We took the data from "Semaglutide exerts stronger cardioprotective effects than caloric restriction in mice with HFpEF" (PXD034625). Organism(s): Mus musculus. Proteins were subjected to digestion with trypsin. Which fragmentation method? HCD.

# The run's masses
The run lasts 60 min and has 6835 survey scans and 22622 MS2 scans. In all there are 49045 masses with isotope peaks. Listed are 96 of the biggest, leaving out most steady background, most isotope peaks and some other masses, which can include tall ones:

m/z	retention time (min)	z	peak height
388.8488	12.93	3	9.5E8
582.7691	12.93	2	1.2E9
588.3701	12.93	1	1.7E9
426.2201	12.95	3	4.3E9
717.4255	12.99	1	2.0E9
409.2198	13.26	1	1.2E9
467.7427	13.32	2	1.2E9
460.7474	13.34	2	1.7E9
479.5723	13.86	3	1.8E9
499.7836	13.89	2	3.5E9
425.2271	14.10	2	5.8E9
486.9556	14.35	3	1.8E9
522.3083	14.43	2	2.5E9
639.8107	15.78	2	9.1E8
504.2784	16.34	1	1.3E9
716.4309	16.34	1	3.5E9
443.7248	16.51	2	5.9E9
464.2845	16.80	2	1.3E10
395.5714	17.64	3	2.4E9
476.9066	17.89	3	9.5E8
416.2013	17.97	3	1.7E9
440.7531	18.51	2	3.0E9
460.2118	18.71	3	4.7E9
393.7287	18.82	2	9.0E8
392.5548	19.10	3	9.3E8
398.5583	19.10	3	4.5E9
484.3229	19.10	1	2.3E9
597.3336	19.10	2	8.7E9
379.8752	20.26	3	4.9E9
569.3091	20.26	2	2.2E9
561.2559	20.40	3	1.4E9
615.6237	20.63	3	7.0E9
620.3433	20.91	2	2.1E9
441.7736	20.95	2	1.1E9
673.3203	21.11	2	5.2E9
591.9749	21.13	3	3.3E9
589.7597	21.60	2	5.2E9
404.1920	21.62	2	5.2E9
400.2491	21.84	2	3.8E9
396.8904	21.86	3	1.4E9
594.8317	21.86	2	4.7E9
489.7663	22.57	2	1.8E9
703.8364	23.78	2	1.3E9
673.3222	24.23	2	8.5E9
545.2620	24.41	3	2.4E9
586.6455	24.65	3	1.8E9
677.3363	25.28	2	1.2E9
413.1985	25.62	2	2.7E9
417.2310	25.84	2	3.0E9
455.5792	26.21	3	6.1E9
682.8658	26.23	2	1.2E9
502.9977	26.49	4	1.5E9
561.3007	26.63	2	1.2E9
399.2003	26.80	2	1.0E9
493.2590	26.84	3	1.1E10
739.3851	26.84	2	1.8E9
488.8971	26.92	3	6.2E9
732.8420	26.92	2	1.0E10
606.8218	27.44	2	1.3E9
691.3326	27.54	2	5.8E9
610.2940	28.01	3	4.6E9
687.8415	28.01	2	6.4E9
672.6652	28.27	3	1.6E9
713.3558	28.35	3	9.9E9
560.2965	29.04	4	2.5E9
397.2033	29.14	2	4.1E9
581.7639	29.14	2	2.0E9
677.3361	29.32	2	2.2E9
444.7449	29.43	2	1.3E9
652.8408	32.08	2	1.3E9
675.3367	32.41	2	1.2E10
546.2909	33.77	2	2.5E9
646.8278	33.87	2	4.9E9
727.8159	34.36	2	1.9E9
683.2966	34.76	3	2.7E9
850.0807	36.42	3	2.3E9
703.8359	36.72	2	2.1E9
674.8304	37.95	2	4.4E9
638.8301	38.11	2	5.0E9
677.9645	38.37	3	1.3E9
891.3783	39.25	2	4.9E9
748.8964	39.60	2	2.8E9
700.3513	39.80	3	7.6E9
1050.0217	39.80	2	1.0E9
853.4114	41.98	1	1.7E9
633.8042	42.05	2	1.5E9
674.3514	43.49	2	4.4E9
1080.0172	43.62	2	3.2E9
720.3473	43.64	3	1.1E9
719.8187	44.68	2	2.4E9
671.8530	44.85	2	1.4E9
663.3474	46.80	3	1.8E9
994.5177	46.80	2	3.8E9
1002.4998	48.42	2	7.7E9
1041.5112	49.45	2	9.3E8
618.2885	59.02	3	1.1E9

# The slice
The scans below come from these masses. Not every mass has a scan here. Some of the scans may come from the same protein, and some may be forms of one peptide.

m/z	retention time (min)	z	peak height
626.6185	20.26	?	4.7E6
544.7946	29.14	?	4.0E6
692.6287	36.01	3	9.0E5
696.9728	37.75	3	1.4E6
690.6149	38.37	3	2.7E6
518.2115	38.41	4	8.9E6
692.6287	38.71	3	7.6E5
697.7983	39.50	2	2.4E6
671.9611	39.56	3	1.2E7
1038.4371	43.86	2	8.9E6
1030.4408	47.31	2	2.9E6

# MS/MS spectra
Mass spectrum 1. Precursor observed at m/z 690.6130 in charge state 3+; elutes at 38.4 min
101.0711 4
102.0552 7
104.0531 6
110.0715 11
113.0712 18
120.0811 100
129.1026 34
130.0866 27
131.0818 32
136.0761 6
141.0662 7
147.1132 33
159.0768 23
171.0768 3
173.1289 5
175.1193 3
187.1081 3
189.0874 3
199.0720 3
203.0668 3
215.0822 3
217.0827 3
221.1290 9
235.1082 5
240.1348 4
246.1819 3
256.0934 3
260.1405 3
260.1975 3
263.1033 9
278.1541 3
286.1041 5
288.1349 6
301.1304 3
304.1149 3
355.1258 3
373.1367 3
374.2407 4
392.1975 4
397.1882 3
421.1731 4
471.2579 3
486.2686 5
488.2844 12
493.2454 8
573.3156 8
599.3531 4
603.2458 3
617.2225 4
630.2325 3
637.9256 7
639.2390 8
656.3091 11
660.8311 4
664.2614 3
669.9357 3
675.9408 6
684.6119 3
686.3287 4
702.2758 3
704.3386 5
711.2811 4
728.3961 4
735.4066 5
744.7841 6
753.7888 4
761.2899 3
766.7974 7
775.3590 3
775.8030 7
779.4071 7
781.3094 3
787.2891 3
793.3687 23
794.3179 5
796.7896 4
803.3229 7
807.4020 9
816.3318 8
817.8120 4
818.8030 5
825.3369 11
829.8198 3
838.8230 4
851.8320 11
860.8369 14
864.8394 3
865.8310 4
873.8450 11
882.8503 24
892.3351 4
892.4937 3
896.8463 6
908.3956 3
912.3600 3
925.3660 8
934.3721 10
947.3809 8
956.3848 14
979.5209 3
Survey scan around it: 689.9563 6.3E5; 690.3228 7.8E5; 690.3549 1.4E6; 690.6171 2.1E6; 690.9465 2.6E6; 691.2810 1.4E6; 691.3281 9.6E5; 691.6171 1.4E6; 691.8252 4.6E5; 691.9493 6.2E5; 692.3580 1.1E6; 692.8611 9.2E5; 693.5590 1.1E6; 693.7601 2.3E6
Possible peptides:
1) GTFDVEC(+57.02)LTTDHYTGGMK + a calcium ion in place of two protons (+37.947 Da) (site open) (confidence 90%)
Protein: Ceruloplasmin (Cp, Q61147)
Assigned peaks: 104.0531 M immonium, 110.0715 H immonium, 120.0811 F immonium, 129.1026 y1-H2O+, 130.0866 y1-NH3+, 131.0818 a2+, 136.0761 Y immonium, 141.0662 b2-H2O+, 147.1132 y1+, 159.0768 b2+, 189.0874 internal TD-CO, 199.0720 internal TD-H2O, 217.0827 internal TD, 235.1082 internal FD-CO, 263.1033 internal FD, 278.1541 y2+, 288.1349 b3-H2O+, 301.1304 internal HY, 392.1975 y4+, 397.1882 y7++, 421.1731 b4+, 493.2454 y5+, 637.9256 y16+++, 656.3091 y6+, 684.6119 precursor-H2O+++, 766.7974 y13-H2O++, 775.3590 y7-H2O+, 775.8030 y13++, 793.3687 y7+, 816.3318 y14-H2O++, 825.3369 y14++, 873.8450 y15-H2O++, 882.8503 y15++, 896.8463 b16++, 908.3956 y8+, 947.3809 y16-H2O++, 956.3848 y16++

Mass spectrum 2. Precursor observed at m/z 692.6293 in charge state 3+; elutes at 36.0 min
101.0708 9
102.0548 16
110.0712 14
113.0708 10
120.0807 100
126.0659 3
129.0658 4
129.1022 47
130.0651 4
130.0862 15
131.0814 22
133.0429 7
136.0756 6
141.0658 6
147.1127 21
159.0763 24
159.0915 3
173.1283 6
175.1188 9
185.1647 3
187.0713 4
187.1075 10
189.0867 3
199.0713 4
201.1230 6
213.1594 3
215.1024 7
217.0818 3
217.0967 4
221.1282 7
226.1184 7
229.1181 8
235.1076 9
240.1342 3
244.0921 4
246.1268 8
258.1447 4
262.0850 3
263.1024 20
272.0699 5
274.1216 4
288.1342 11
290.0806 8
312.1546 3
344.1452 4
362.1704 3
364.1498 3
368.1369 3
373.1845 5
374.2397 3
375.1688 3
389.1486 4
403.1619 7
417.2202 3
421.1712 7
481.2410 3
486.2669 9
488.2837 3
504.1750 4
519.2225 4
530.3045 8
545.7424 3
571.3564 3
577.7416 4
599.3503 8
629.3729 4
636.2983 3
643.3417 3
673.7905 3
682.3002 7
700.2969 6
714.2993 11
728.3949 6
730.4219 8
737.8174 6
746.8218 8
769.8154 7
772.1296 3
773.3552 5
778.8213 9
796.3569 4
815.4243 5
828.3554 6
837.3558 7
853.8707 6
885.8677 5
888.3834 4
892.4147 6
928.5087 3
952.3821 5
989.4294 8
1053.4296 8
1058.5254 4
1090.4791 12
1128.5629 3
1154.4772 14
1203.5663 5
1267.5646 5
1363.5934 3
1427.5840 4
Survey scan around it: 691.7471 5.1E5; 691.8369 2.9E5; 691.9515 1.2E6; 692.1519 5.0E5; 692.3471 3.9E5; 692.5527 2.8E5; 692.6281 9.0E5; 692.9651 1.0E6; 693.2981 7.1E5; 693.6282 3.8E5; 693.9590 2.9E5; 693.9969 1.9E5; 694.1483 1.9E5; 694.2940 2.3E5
Compared with scan 1, the neutral mass is about 6.05 Da heavier. The peaks in common include scan 1's b2+, b4+ and y1+. Moved by the same mass, divided by the ion's charge: that scan's y13++ to 778.8213, y14++ to 828.3554, y15++ to 885.8677.
Possible peptides:
1) GTFDVEC(+57.02)LTTDHYT(+27.99)GGM(+15.99)K (confidence 85%)
2) other (confidence 15%)
Protein: Ceruloplasmin (Cp, Q61147)
Assigned peaks: 102.0548 E immonium, 110.0712 H immonium, 120.0807 F immonium, 129.1022 y1-H2O+, 130.0862 y1-NH3+, 131.0814 a2+, 133.0429 C(cam) immonium, 136.0756 Y immonium, 141.0658 b2-H2O+, 147.1127 y1+, 159.0763 b2+, 187.0713 internal T(+27.99)G, 187.1075 internal DV-CO, 189.0867 internal TD-CO, 199.0713 internal TD-H2O, 201.1230 internal VE-CO, 215.1024 internal DV, 217.0818 internal TD, 229.1181 internal VE, 235.1076 internal FD-CO, 244.0921 internal T(+27.99)GG, 246.1268 internal C(+57.02)L-CO, 262.0850 internal GGM(+15.99), 263.1024 internal FD, 272.0699 internal EC(+57.02)-H2O, 274.1216 internal C(+57.02)L, 288.1342 b3-H2O+, 290.0806 internal EC(+57.02), 344.1452 internal DVE, 362.1704 internal FDV, 364.1498 internal TFD, 375.1688 internal C(+57.02)LT, 389.1486 internal VEC(+57.02), 403.1619 b4-H2O+, 421.1712 b4+, 504.1750 internal DVEC(+57.02), 519.2225 y5-H2O+, 545.7424 y10-CH4SO++, 577.7416 y10++, 636.2983 y6-CH4SO+, 682.3002 y12-CH4SO++, 700.2969 y6+, 714.2993 y12++, 746.8218 y13-CH4SO++, 769.8154 y13-H2O++, 773.3552 y7-CH4SO+, 778.8213 y13++, 796.3569 y14-CH4SO++, 828.3554 y14++, 837.3558 y7+, 853.8707 y15-CH4SO++, 885.8677 y15++, 888.3834 y8-CH4SO+, 952.3821 y8+, 989.4294 y9-CH4SO+, 1053.4296 y9+, 1090.4791 y10-CH4SO+, 1154.4772 y10+, 1203.5663 y11-CH4SO+, 1267.5646 y11+, 1363.5934 y12-CH4SO+, 1427.5840 y12+

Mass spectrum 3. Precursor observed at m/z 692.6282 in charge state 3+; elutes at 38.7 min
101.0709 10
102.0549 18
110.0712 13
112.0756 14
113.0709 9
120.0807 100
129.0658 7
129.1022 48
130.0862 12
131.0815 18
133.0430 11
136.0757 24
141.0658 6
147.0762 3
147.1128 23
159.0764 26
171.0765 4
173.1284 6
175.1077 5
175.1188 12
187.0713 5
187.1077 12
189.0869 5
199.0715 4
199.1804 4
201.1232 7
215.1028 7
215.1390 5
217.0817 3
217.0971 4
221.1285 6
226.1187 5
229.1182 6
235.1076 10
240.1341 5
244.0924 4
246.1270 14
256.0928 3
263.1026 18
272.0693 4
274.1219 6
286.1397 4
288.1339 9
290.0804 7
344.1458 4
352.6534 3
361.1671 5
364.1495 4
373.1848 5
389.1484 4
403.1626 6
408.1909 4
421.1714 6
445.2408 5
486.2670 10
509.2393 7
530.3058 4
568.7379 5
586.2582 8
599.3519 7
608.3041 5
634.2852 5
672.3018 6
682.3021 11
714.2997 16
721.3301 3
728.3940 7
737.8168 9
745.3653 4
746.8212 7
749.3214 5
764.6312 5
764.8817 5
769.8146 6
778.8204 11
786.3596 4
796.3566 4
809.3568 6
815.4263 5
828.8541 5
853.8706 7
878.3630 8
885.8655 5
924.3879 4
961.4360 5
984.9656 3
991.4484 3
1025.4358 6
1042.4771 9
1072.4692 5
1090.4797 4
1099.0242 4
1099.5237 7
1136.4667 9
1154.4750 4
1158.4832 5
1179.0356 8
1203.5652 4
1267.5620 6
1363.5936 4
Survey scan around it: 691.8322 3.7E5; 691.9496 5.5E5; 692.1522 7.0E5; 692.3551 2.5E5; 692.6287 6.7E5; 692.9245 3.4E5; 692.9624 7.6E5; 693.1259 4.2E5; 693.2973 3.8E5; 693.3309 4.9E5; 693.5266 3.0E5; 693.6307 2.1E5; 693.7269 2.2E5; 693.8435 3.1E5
The same precursor as scan 2, but 3 min later. A modification may sit on another residue here, which would move the fragments between the two sites. Recurring here: scan 2's b2+, b4+, y1+, y10+, y11+, y12++, y13++ and y15++.
Possible peptides:
1) GTFDVEC(+57.02)LT(+27.99)TDHYTGGM(+15.99)K (confidence 85%)
2) other (confidence 15%)
Protein: Ceruloplasmin (Cp, Q61147)
Assigned peaks: 102.0549 E immonium, 110.0712 H immonium, 120.0807 F immonium, 129.1022 y1-H2O+, 130.0862 y1-NH3+, 131.0815 a2+, 133.0430 C(cam) immonium, 136.0757 Y immonium, 141.0658 b2-H2O+, 147.1128 y1+, 159.0764 b2+, 187.1077 internal DV-CO, 189.0869 internal TD-CO, 199.0715 internal TD-H2O, 201.1232 internal VE-CO, 215.1028 internal DV, 217.0817 internal TD, 229.1182 internal VE, 235.1076 internal FD-CO, 246.1270 internal C(+57.02)L-CO, 263.1026 internal FD, 272.0693 internal EC(+57.02)-H2O, 274.1219 internal C(+57.02)L, 288.1339 b3-H2O+, 290.0804 internal EC(+57.02), 344.1458 internal DVE, 364.1495 internal TFD, 389.1484 internal VEC(+57.02), 403.1626 b4-H2O+, 408.1909 y4+, 421.1714 b4+, 445.2408 y5-CH4SO+, 509.2393 y5+, 568.7379 y10-H2O++, 608.3041 y6-CH4SO+, 634.2852 y11++, 672.3018 y6+, 682.3021 y12-CH4SO++, 714.2997 y12++, 745.3653 y7-CH4SO+, 746.8212 y13-CH4SO++, 769.8146 y13-H2O++, 778.8204 y13++, 809.3568 y7+, 853.8706 y15-CH4SO++, 885.8655 y15++, 924.3879 y8+, 961.4360 y9-CH4SO+, 1025.4358 y9+, 1090.4797 y10-CH4SO+, 1136.4667 y10-H2O+, 1154.4750 y10+, 1203.5652 y11-CH4SO+, 1267.5620 y11+, 1363.5936 y12-CH4SO+

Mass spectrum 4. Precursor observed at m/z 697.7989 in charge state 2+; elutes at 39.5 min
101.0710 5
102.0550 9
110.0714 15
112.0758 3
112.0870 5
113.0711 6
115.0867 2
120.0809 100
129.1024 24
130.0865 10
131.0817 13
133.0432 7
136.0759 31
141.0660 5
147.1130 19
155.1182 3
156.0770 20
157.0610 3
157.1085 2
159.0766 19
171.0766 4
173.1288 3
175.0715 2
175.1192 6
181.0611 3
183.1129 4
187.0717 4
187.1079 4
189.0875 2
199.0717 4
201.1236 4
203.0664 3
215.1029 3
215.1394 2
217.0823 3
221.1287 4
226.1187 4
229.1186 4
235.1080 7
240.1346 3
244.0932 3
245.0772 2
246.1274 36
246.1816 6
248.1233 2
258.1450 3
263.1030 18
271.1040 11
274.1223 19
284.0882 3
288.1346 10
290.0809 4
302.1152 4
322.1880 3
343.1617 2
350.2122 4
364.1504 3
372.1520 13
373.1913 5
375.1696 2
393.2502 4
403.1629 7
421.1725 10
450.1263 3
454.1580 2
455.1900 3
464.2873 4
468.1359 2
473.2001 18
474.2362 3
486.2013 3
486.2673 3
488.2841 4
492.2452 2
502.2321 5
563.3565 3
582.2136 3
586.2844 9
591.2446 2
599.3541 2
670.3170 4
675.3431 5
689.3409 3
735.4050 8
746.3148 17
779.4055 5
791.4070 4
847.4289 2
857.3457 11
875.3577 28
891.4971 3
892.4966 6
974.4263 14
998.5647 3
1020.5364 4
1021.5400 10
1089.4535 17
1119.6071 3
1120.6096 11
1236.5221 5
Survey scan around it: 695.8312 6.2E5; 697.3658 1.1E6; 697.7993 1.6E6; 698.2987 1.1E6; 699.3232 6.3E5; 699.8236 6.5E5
Relative to scan 3, the neutral mass is about 681.28 Da lighter. The peaks in common include scan 3's b2+ and b4+. Shifted by that mass: that scan's y10+ to 473.2001 (y4+ here), y11+ to 586.2844 (y5+ here).
Possible peptides:
1) GTFDVEC(+57.02)LTTDH (confidence 99%)
Protein: Ceruloplasmin (Cp, Q61147)
Assigned peaks: 102.0550 E immonium, 110.0714 H immonium, 120.0809 F immonium, 131.0817 a2+, 133.0432 C(cam) immonium, 141.0660 b2-H2O+, 156.0770 y1+, 159.0766 b2+, 187.1079 internal DV-CO, 189.0875 internal TD-CO, 199.0717 internal TD-H2O, 201.1236 internal VE-CO, 215.1029 internal DV, 215.1394 internal LT, 217.0823 internal TD, 229.1186 internal VE, 235.1080 internal FD-CO, 246.1274 internal C(+57.02)L-CO, 263.1030 internal FD, 271.1040 y2+, 274.1223 internal C(+57.02)L, 288.1346 b3-H2O+, 290.0809 internal EC(+57.02), 364.1504 internal TFD, 372.1520 y3+, 375.1696 internal C(+57.02)LT, 403.1629 b4-H2O+, 421.1725 b4+, 455.1900 y4-H2O+, 473.2001 y4+, 502.2321 b5-H2O+, 586.2844 y5+, 746.3148 y6+, 857.3457 y7-H2O+, 875.3577 y7+, 974.4263 y8+, 1089.4535 y9+, 1236.5221 y10+

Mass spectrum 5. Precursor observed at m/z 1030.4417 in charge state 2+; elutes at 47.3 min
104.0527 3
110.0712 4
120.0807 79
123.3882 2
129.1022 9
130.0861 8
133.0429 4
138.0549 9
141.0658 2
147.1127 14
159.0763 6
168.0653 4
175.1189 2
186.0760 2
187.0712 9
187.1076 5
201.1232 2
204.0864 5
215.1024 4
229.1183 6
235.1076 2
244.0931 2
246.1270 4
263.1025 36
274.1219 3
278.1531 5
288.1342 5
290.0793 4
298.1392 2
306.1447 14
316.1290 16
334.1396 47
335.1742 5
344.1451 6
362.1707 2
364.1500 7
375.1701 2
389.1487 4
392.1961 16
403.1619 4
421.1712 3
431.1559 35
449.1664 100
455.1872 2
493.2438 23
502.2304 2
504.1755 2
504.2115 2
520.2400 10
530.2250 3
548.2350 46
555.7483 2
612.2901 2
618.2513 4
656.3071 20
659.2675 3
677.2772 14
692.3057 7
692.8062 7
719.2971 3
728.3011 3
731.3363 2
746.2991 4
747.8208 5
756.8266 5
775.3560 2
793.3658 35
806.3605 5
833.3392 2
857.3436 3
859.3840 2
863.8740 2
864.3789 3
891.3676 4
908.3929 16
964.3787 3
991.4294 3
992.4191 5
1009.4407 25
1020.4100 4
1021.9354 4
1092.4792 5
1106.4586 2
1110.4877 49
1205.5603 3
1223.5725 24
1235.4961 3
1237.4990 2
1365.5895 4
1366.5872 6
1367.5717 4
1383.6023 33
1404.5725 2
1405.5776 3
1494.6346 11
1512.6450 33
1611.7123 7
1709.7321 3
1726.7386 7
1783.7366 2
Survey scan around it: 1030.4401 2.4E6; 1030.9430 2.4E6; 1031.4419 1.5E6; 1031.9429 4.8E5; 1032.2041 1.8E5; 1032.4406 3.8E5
Relative to scan 3, the neutral mass is about 15.99 Da lighter. Shared peaks include that scan's y1+. Shifted by that mass: scan 3's y4+ to 392.1961, y5+ to 493.2438, y6+ to 656.3071, y7+ to 793.3658, y8+ to 908.3929.
Possible peptides:
1) (+27.99)-GTFDVEC(+57.02)LTTDHYTGGMK (confidence 85%)
2) other (confidence 15%)
Protein: Ceruloplasmin (Cp, Q61147)
Assigned peaks: 104.0527 M immonium, 110.0712 H immonium, 120.0807 F immonium, 129.1022 y1-H2O+, 130.0861 y1-NH3+, 133.0429 C(cam) immonium, 147.1127 y1+, 159.0763 a2+, 187.0712 b2+, 187.1076 internal DV-CO, 201.1232 internal VE-CO, 215.1024 internal DV, 229.1183 internal VE, 235.1076 internal FD-CO, 246.1270 internal C(+57.02)L-CO, 263.1025 internal FD, 274.1219 internal C(+57.02)L, 278.1531 y2+, 290.0793 internal EC(+57.02), 306.1447 a3+, 316.1290 b3-H2O+, 334.1396 b3+, 335.1742 y3+, 344.1451 internal DVE, 362.1707 internal FDV, 364.1500 internal TFD, 375.1701 y4-NH3+, 389.1487 internal VEC(+57.02), 392.1961 y4+, 403.1619 internal EC(+57.02)L, 421.1712 a4+, 431.1559 b4-H2O+, 449.1664 b4+, 455.1872 internal TTDH, 493.2438 y5+, 502.2304 internal VEC(+57.02)L, 504.1755 internal DVEC(+57.02), 504.2115 internal EC(+57.02)LT, 520.2400 a5+, 530.2250 b5-H2O+, 548.2350 b5+, 555.7483 y10++, 612.2901 y11++, 656.3071 y6+, 659.2675 b6-H2O+, 677.2772 b6+, 692.3057 y12++, 692.8062 y12++ isotope, 747.8208 y13-H2O++, 756.8266 y13++, 775.3560 y7-H2O+, 793.3658 y7+, 806.3605 y14++, 863.8740 y15++, 864.3789 y15++ isotope, 891.3676 y8-NH3+, 908.3929 y8+, 991.4294 y9-H2O+, 992.4191 y9-NH3+, 1009.4407 y9+, 1021.9354 precursor-NH3++, 1092.4792 y10-H2O+, 1110.4877 y10+, 1205.5603 y11-H2O+, 1223.5725 y11+, 1365.5895 y12-H2O+, 1366.5872 y12-NH3+, 1383.6023 y12+, 1404.5725 b12+, 1405.5776 b12+ isotope, 1494.6346 y13-H2O+, 1512.6450 y13+, 1611.7123 y14+, 1726.7386 y15+

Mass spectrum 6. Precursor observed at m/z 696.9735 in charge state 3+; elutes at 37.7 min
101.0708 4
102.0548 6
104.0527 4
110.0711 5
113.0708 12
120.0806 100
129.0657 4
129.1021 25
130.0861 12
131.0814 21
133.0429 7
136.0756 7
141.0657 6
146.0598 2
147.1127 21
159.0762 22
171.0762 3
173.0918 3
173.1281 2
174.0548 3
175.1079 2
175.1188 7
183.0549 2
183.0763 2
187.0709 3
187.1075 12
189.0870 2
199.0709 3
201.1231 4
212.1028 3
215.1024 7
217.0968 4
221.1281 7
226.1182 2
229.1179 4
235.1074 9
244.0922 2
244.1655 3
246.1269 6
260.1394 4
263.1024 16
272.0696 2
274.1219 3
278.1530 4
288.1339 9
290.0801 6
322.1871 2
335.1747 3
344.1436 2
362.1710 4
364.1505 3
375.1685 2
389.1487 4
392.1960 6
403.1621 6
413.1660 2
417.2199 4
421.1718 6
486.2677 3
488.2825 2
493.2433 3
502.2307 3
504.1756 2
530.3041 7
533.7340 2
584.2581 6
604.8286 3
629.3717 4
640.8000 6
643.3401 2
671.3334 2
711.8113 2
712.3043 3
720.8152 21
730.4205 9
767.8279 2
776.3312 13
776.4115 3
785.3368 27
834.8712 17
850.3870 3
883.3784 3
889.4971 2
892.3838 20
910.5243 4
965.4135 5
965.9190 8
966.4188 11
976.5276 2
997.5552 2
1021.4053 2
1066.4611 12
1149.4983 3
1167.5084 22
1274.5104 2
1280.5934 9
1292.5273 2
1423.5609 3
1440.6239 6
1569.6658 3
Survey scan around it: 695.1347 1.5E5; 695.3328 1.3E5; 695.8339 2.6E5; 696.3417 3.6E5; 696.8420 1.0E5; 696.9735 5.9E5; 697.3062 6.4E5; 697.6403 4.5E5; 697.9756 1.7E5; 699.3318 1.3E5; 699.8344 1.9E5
Against scan 1, the neutral mass is about 19.08 Da heavier. Recurring here: scan 1's b2+, b4+, y1+, y2+, y4+ and y5+. Moved by the same mass, divided by the ion's charge: scan 1's y13++ to 785.3368, y14++ to 834.8712, y15++ to 892.3838, y16++ to 965.9190.
Possible peptides:
1) GTFDVEC(+57.02)LTTDH(+57.02)YTGGMK (confidence 75%)
2) other (confidence 25%)
Protein: Ceruloplasmin (Cp, Q61147), if the peptide is right
Assigned peaks: 102.0548 E immonium, 104.0527 M immonium, 110.0711 H immonium, 120.0806 F immonium, 129.1021 y1-H2O+, 130.0861 y1-NH3+, 131.0814 a2+, 133.0429 C(cam) immonium, 136.0756 Y immonium, 141.0657 b2-H2O+, 147.1127 y1+, 159.0762 b2+, 187.1075 internal DV-CO, 201.1231 internal VE-CO, 215.1024 internal DV, 229.1179 internal VE, 235.1074 internal FD-CO, 246.1269 internal C(+57.02)L-CO, 263.1024 internal FD, 272.0696 internal EC(+57.02)-H2O, 274.1219 internal C(+57.02)L, 278.1530 y2+, 288.1339 b3-H2O+, 290.0801 internal EC(+57.02), 335.1747 y3+, 344.1436 internal DVE, 362.1710 internal FDV, 364.1505 internal TFD, 375.1685 y4-NH3+, 389.1487 internal VEC(+57.02), 392.1960 y4+, 403.1621 b4-H2O+, 421.1718 b4+, 493.2433 y5+, 502.2307 b5-H2O+, 504.1756 internal DVEC(+57.02), 533.7340 y9++, 584.2581 y10++, 640.8000 y11++, 711.8113 y12-H2O++, 712.3043 y12-NH3++, 720.8152 y12++, 776.3312 y13-H2O++, 785.3368 y13++, 834.8712 y14++, 850.3870 y7+, 883.3784 y15-H2O++, 892.3838 y15++, 965.4135 y8+, 965.9190 y16++, 966.4188 y16++ isotope, 1066.4611 y9+, 1149.4983 y10-H2O+, 1167.5084 y10+, 1280.5934 y11+, 1440.6239 y12+, 1569.6658 y13+

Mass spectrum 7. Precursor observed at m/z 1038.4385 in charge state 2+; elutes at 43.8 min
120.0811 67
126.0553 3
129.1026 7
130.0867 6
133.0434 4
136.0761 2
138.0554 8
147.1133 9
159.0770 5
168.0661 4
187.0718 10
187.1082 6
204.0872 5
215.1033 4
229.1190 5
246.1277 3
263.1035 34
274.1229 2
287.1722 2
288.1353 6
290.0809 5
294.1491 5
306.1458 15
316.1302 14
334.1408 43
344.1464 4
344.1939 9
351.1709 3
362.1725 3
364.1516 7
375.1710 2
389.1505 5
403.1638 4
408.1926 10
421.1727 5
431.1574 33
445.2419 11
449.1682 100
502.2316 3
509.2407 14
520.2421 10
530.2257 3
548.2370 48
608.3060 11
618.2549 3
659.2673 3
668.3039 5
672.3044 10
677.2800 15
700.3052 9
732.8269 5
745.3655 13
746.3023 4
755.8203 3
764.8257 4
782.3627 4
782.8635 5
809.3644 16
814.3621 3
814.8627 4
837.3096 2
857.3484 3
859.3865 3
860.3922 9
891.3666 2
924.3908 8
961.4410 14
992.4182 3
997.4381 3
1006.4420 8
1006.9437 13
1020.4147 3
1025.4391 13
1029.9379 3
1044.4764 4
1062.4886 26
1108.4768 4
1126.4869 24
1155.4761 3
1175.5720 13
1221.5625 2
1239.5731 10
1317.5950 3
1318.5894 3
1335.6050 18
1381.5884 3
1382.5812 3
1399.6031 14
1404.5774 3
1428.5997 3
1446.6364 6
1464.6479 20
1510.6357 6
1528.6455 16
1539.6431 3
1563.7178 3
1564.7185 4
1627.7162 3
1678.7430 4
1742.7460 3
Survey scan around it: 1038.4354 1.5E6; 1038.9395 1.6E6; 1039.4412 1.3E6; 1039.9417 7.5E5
Same neutral mass as scan 3, in a different charge state, but 5 min later. A modification may sit on another residue here, which would move the fragments between the two sites. Shared peaks include scan 3's y1+, y4+, y5+, y6+, y7+, y8+ and y9+.
Possible peptides:
1) (+27.99)-GTFDVEC(+57.02)LTTDHYTGGM(+15.99)K (confidence 85%)
2) other (confidence 15%)
Protein: Ceruloplasmin (Cp, Q61147)
Assigned peaks: 120.0811 F immonium, 129.1026 y1-H2O+, 130.0867 y1-NH3+, 133.0434 C(cam) immonium, 136.0761 Y immonium, 147.1133 y1+, 159.0770 a2+, 187.0718 b2+, 187.1082 internal DV-CO, 215.1033 internal DV, 229.1190 internal VE, 246.1277 internal C(+57.02)L-CO, 263.1035 internal FD, 274.1229 internal C(+57.02)L, 287.1722 y3-CH4SO+, 290.0809 internal EC(+57.02), 294.1491 y2+, 306.1458 a3+, 316.1302 b3-H2O+, 334.1408 b3+, 344.1464 internal DVE, 344.1939 y4-CH4SO+, 351.1709 y3+, 362.1725 internal FDV, 364.1516 internal TFD, 375.1710 internal C(+57.02)LT, 389.1505 internal VEC(+57.02), 403.1638 internal EC(+57.02)L, 408.1926 y4+, 421.1727 a4+, 431.1574 b4-H2O+, 445.2419 y5-CH4SO+, 449.1682 b4+, 502.2316 internal VEC(+57.02)L, 509.2407 y5+, 520.2421 a5+, 530.2257 b5-H2O+, 548.2370 b5+, 608.3060 y6-CH4SO+, 659.2673 b6-H2O+, 668.3039 y12-CH4SO++, 672.3044 y6+, 677.2800 b6+, 700.3052 y12++, 732.8269 y13-CH4SO++, 745.3655 y7-CH4SO+, 755.8203 y13-H2O++, 764.8257 y13++, 782.3627 y14-CH4SO++, 782.8635 y14-CH4SO++ isotope, 809.3644 y7+, 814.3621 y14++, 814.8627 y14++ isotope, 837.3096 b7+, 860.3922 y8-CH4SO+, 924.3908 y8+, 961.4410 y9-CH4SO+, 1006.4420 precursor-CH4SO++, 1006.9437 precursor-CH4SO++ isotope, 1025.4391 y9+, 1062.4886 y10-CH4SO+, 1108.4768 y10-H2O+, 1126.4869 y10+, 1175.5720 y11-CH4SO+, 1221.5625 y11-H2O+, 1239.5731 y11+, 1335.6050 y12-CH4SO+, 1381.5884 y12-H2O+, 1382.5812 y12-NH3+, 1399.6031 y12+, 1404.5774 b12+, 1464.6479 y13-CH4SO+, 1510.6357 y13-H2O+, 1528.6455 y13+, 1563.7178 y14-CH4SO+, 1564.7185 y14-CH4SO+ isotope, 1627.7162 y14+, 1678.7430 y15-CH4SO+, 1742.7460 y15+

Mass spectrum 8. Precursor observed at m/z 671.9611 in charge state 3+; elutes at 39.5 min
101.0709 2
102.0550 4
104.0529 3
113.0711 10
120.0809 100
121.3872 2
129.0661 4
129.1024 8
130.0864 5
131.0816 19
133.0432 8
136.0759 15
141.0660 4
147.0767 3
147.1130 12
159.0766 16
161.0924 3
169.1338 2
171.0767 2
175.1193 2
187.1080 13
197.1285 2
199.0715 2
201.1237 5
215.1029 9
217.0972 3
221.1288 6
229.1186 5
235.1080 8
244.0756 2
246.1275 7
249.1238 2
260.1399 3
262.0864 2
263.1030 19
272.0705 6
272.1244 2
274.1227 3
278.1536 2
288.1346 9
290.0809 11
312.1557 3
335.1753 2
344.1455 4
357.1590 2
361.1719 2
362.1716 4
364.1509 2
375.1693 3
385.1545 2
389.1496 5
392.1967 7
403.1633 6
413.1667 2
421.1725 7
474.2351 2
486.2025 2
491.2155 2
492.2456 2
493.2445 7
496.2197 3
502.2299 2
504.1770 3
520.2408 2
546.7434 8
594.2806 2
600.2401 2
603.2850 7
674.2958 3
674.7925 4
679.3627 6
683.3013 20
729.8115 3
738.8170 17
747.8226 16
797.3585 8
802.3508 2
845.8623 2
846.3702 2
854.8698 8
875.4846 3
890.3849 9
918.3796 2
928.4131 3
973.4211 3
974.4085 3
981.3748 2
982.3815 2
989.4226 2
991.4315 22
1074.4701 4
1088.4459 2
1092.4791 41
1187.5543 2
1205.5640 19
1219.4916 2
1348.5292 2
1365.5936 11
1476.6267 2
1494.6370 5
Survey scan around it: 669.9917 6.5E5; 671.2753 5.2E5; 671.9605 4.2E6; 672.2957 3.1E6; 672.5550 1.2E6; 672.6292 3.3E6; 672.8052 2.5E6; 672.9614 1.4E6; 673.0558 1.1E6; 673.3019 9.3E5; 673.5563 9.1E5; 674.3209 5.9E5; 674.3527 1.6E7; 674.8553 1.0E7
Against scan 5, this peptide measures about 46.01 Da lighter. The peaks in common include that scan's y1+, y2+, y3+, y4+ and y5+.
Possible peptides:
1) GTFDVEC(+57.02)LTTD(-18.01)HYTGGMK (confidence 80%)
2) other (confidence 20%)
Protein: Ceruloplasmin (Cp, Q61147), if the peptide is right
Assigned peaks: 102.0550 E immonium, 104.0529 M immonium, 120.0809 F immonium, 129.1024 y1-H2O+, 130.0864 y1-NH3+, 131.0816 a2+, 133.0432 C(cam) immonium, 136.0759 Y immonium, 141.0660 b2-H2O+, 147.1130 y1+, 159.0766 b2+, 171.0767 internal TD(-18.01)-CO, 187.1080 internal DV-CO, 199.0715 internal TD(-18.01), 201.1237 internal VE-CO, 215.1029 internal DV, 221.1288 internal TF-CO, 229.1186 internal VE, 235.1080 internal FD-CO, 246.1275 internal C(+57.02)L-CO, 249.1238 internal TF, 262.0864 internal EC(+57.02)-CO, 263.1030 internal FD, 272.0705 internal EC(+57.02)-H2O, 274.1227 internal C(+57.02)L, 278.1536 y2+, 288.1346 b3-H2O+, 290.0809 internal EC(+57.02), 335.1753 y3+, 344.1455 internal DVE, 362.1716 internal FDV, 364.1509 internal TFD, 375.1693 y4-NH3+, 389.1496 internal VEC(+57.02), 392.1967 y4+, 403.1633 b4-H2O+, 421.1725 b4+, 491.2155 internal FDVE, 492.2456 a5+, 493.2445 y5+, 496.2197 y9++, 502.2299 b5-H2O+, 504.1770 internal DVEC(+57.02), 520.2408 b5+, 546.7434 y10++, 594.2806 y11-H2O++, 603.2850 y11++, 674.2958 y12-H2O++, 674.7925 y12-NH3++, 683.3013 y12++, 738.8170 y13-H2O++, 747.8226 y13++, 797.3585 y14++, 845.8623 y15-H2O++, 846.3702 y15-H2O++ isotope, 854.8698 y15++, 890.3849 y8+, 928.4131 y16++, 973.4211 y9-H2O+, 974.4085 y9-NH3+, 991.4315 y9+, 1074.4701 y10-H2O+, 1092.4791 y10+, 1187.5543 y11-H2O+, 1205.5640 y11+, 1365.5936 y12+, 1476.6267 y13-H2O+, 1494.6370 y13+

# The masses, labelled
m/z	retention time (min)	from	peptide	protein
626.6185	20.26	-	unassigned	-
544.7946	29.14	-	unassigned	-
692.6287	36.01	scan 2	GTFDVEC(+57.02)LTTDHYT(+27.99)GGM(+15.99)K	Cp
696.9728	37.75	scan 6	GTFDVEC(+57.02)LTTDH(+57.02)YTGGMK (uncertain)	Cp, if the peptide is right
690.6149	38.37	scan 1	GTFDVEC(+57.02)LTTDHYTGGMK and a calcium ion in place of two protons (+37.947 Da), position not fixed by the fragments	Cp
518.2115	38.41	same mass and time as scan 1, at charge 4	GTFDVEC(+57.02)LTTDHYTGGMK + a calcium ion in place of two protons (+37.947 Da) (site open)	Cp
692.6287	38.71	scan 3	GTFDVEC(+57.02)LT(+27.99)TDHYTGGM(+15.99)K	Cp
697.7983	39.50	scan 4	GTFDVEC(+57.02)LTTDH	Cp
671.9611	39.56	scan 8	GTFDVEC(+57.02)LTTD(-18.01)HYTGGMK (uncertain)	Cp, if the peptide is right
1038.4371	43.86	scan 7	(+27.99)-GTFDVEC(+57.02)LTTDHYTGGM(+15.99)K	Cp
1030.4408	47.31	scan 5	(+27.99)-GTFDVEC(+57.02)LTTDHYTGGMK	Cp

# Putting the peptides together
- Scans 1, 2, 3, 4, 5 and 7: 2 peptides of Ceruloplasmin (Cp, Q61147). These scans cover residues 688-705 of its 1061 residues. Scans 6 and 8 may belong here too.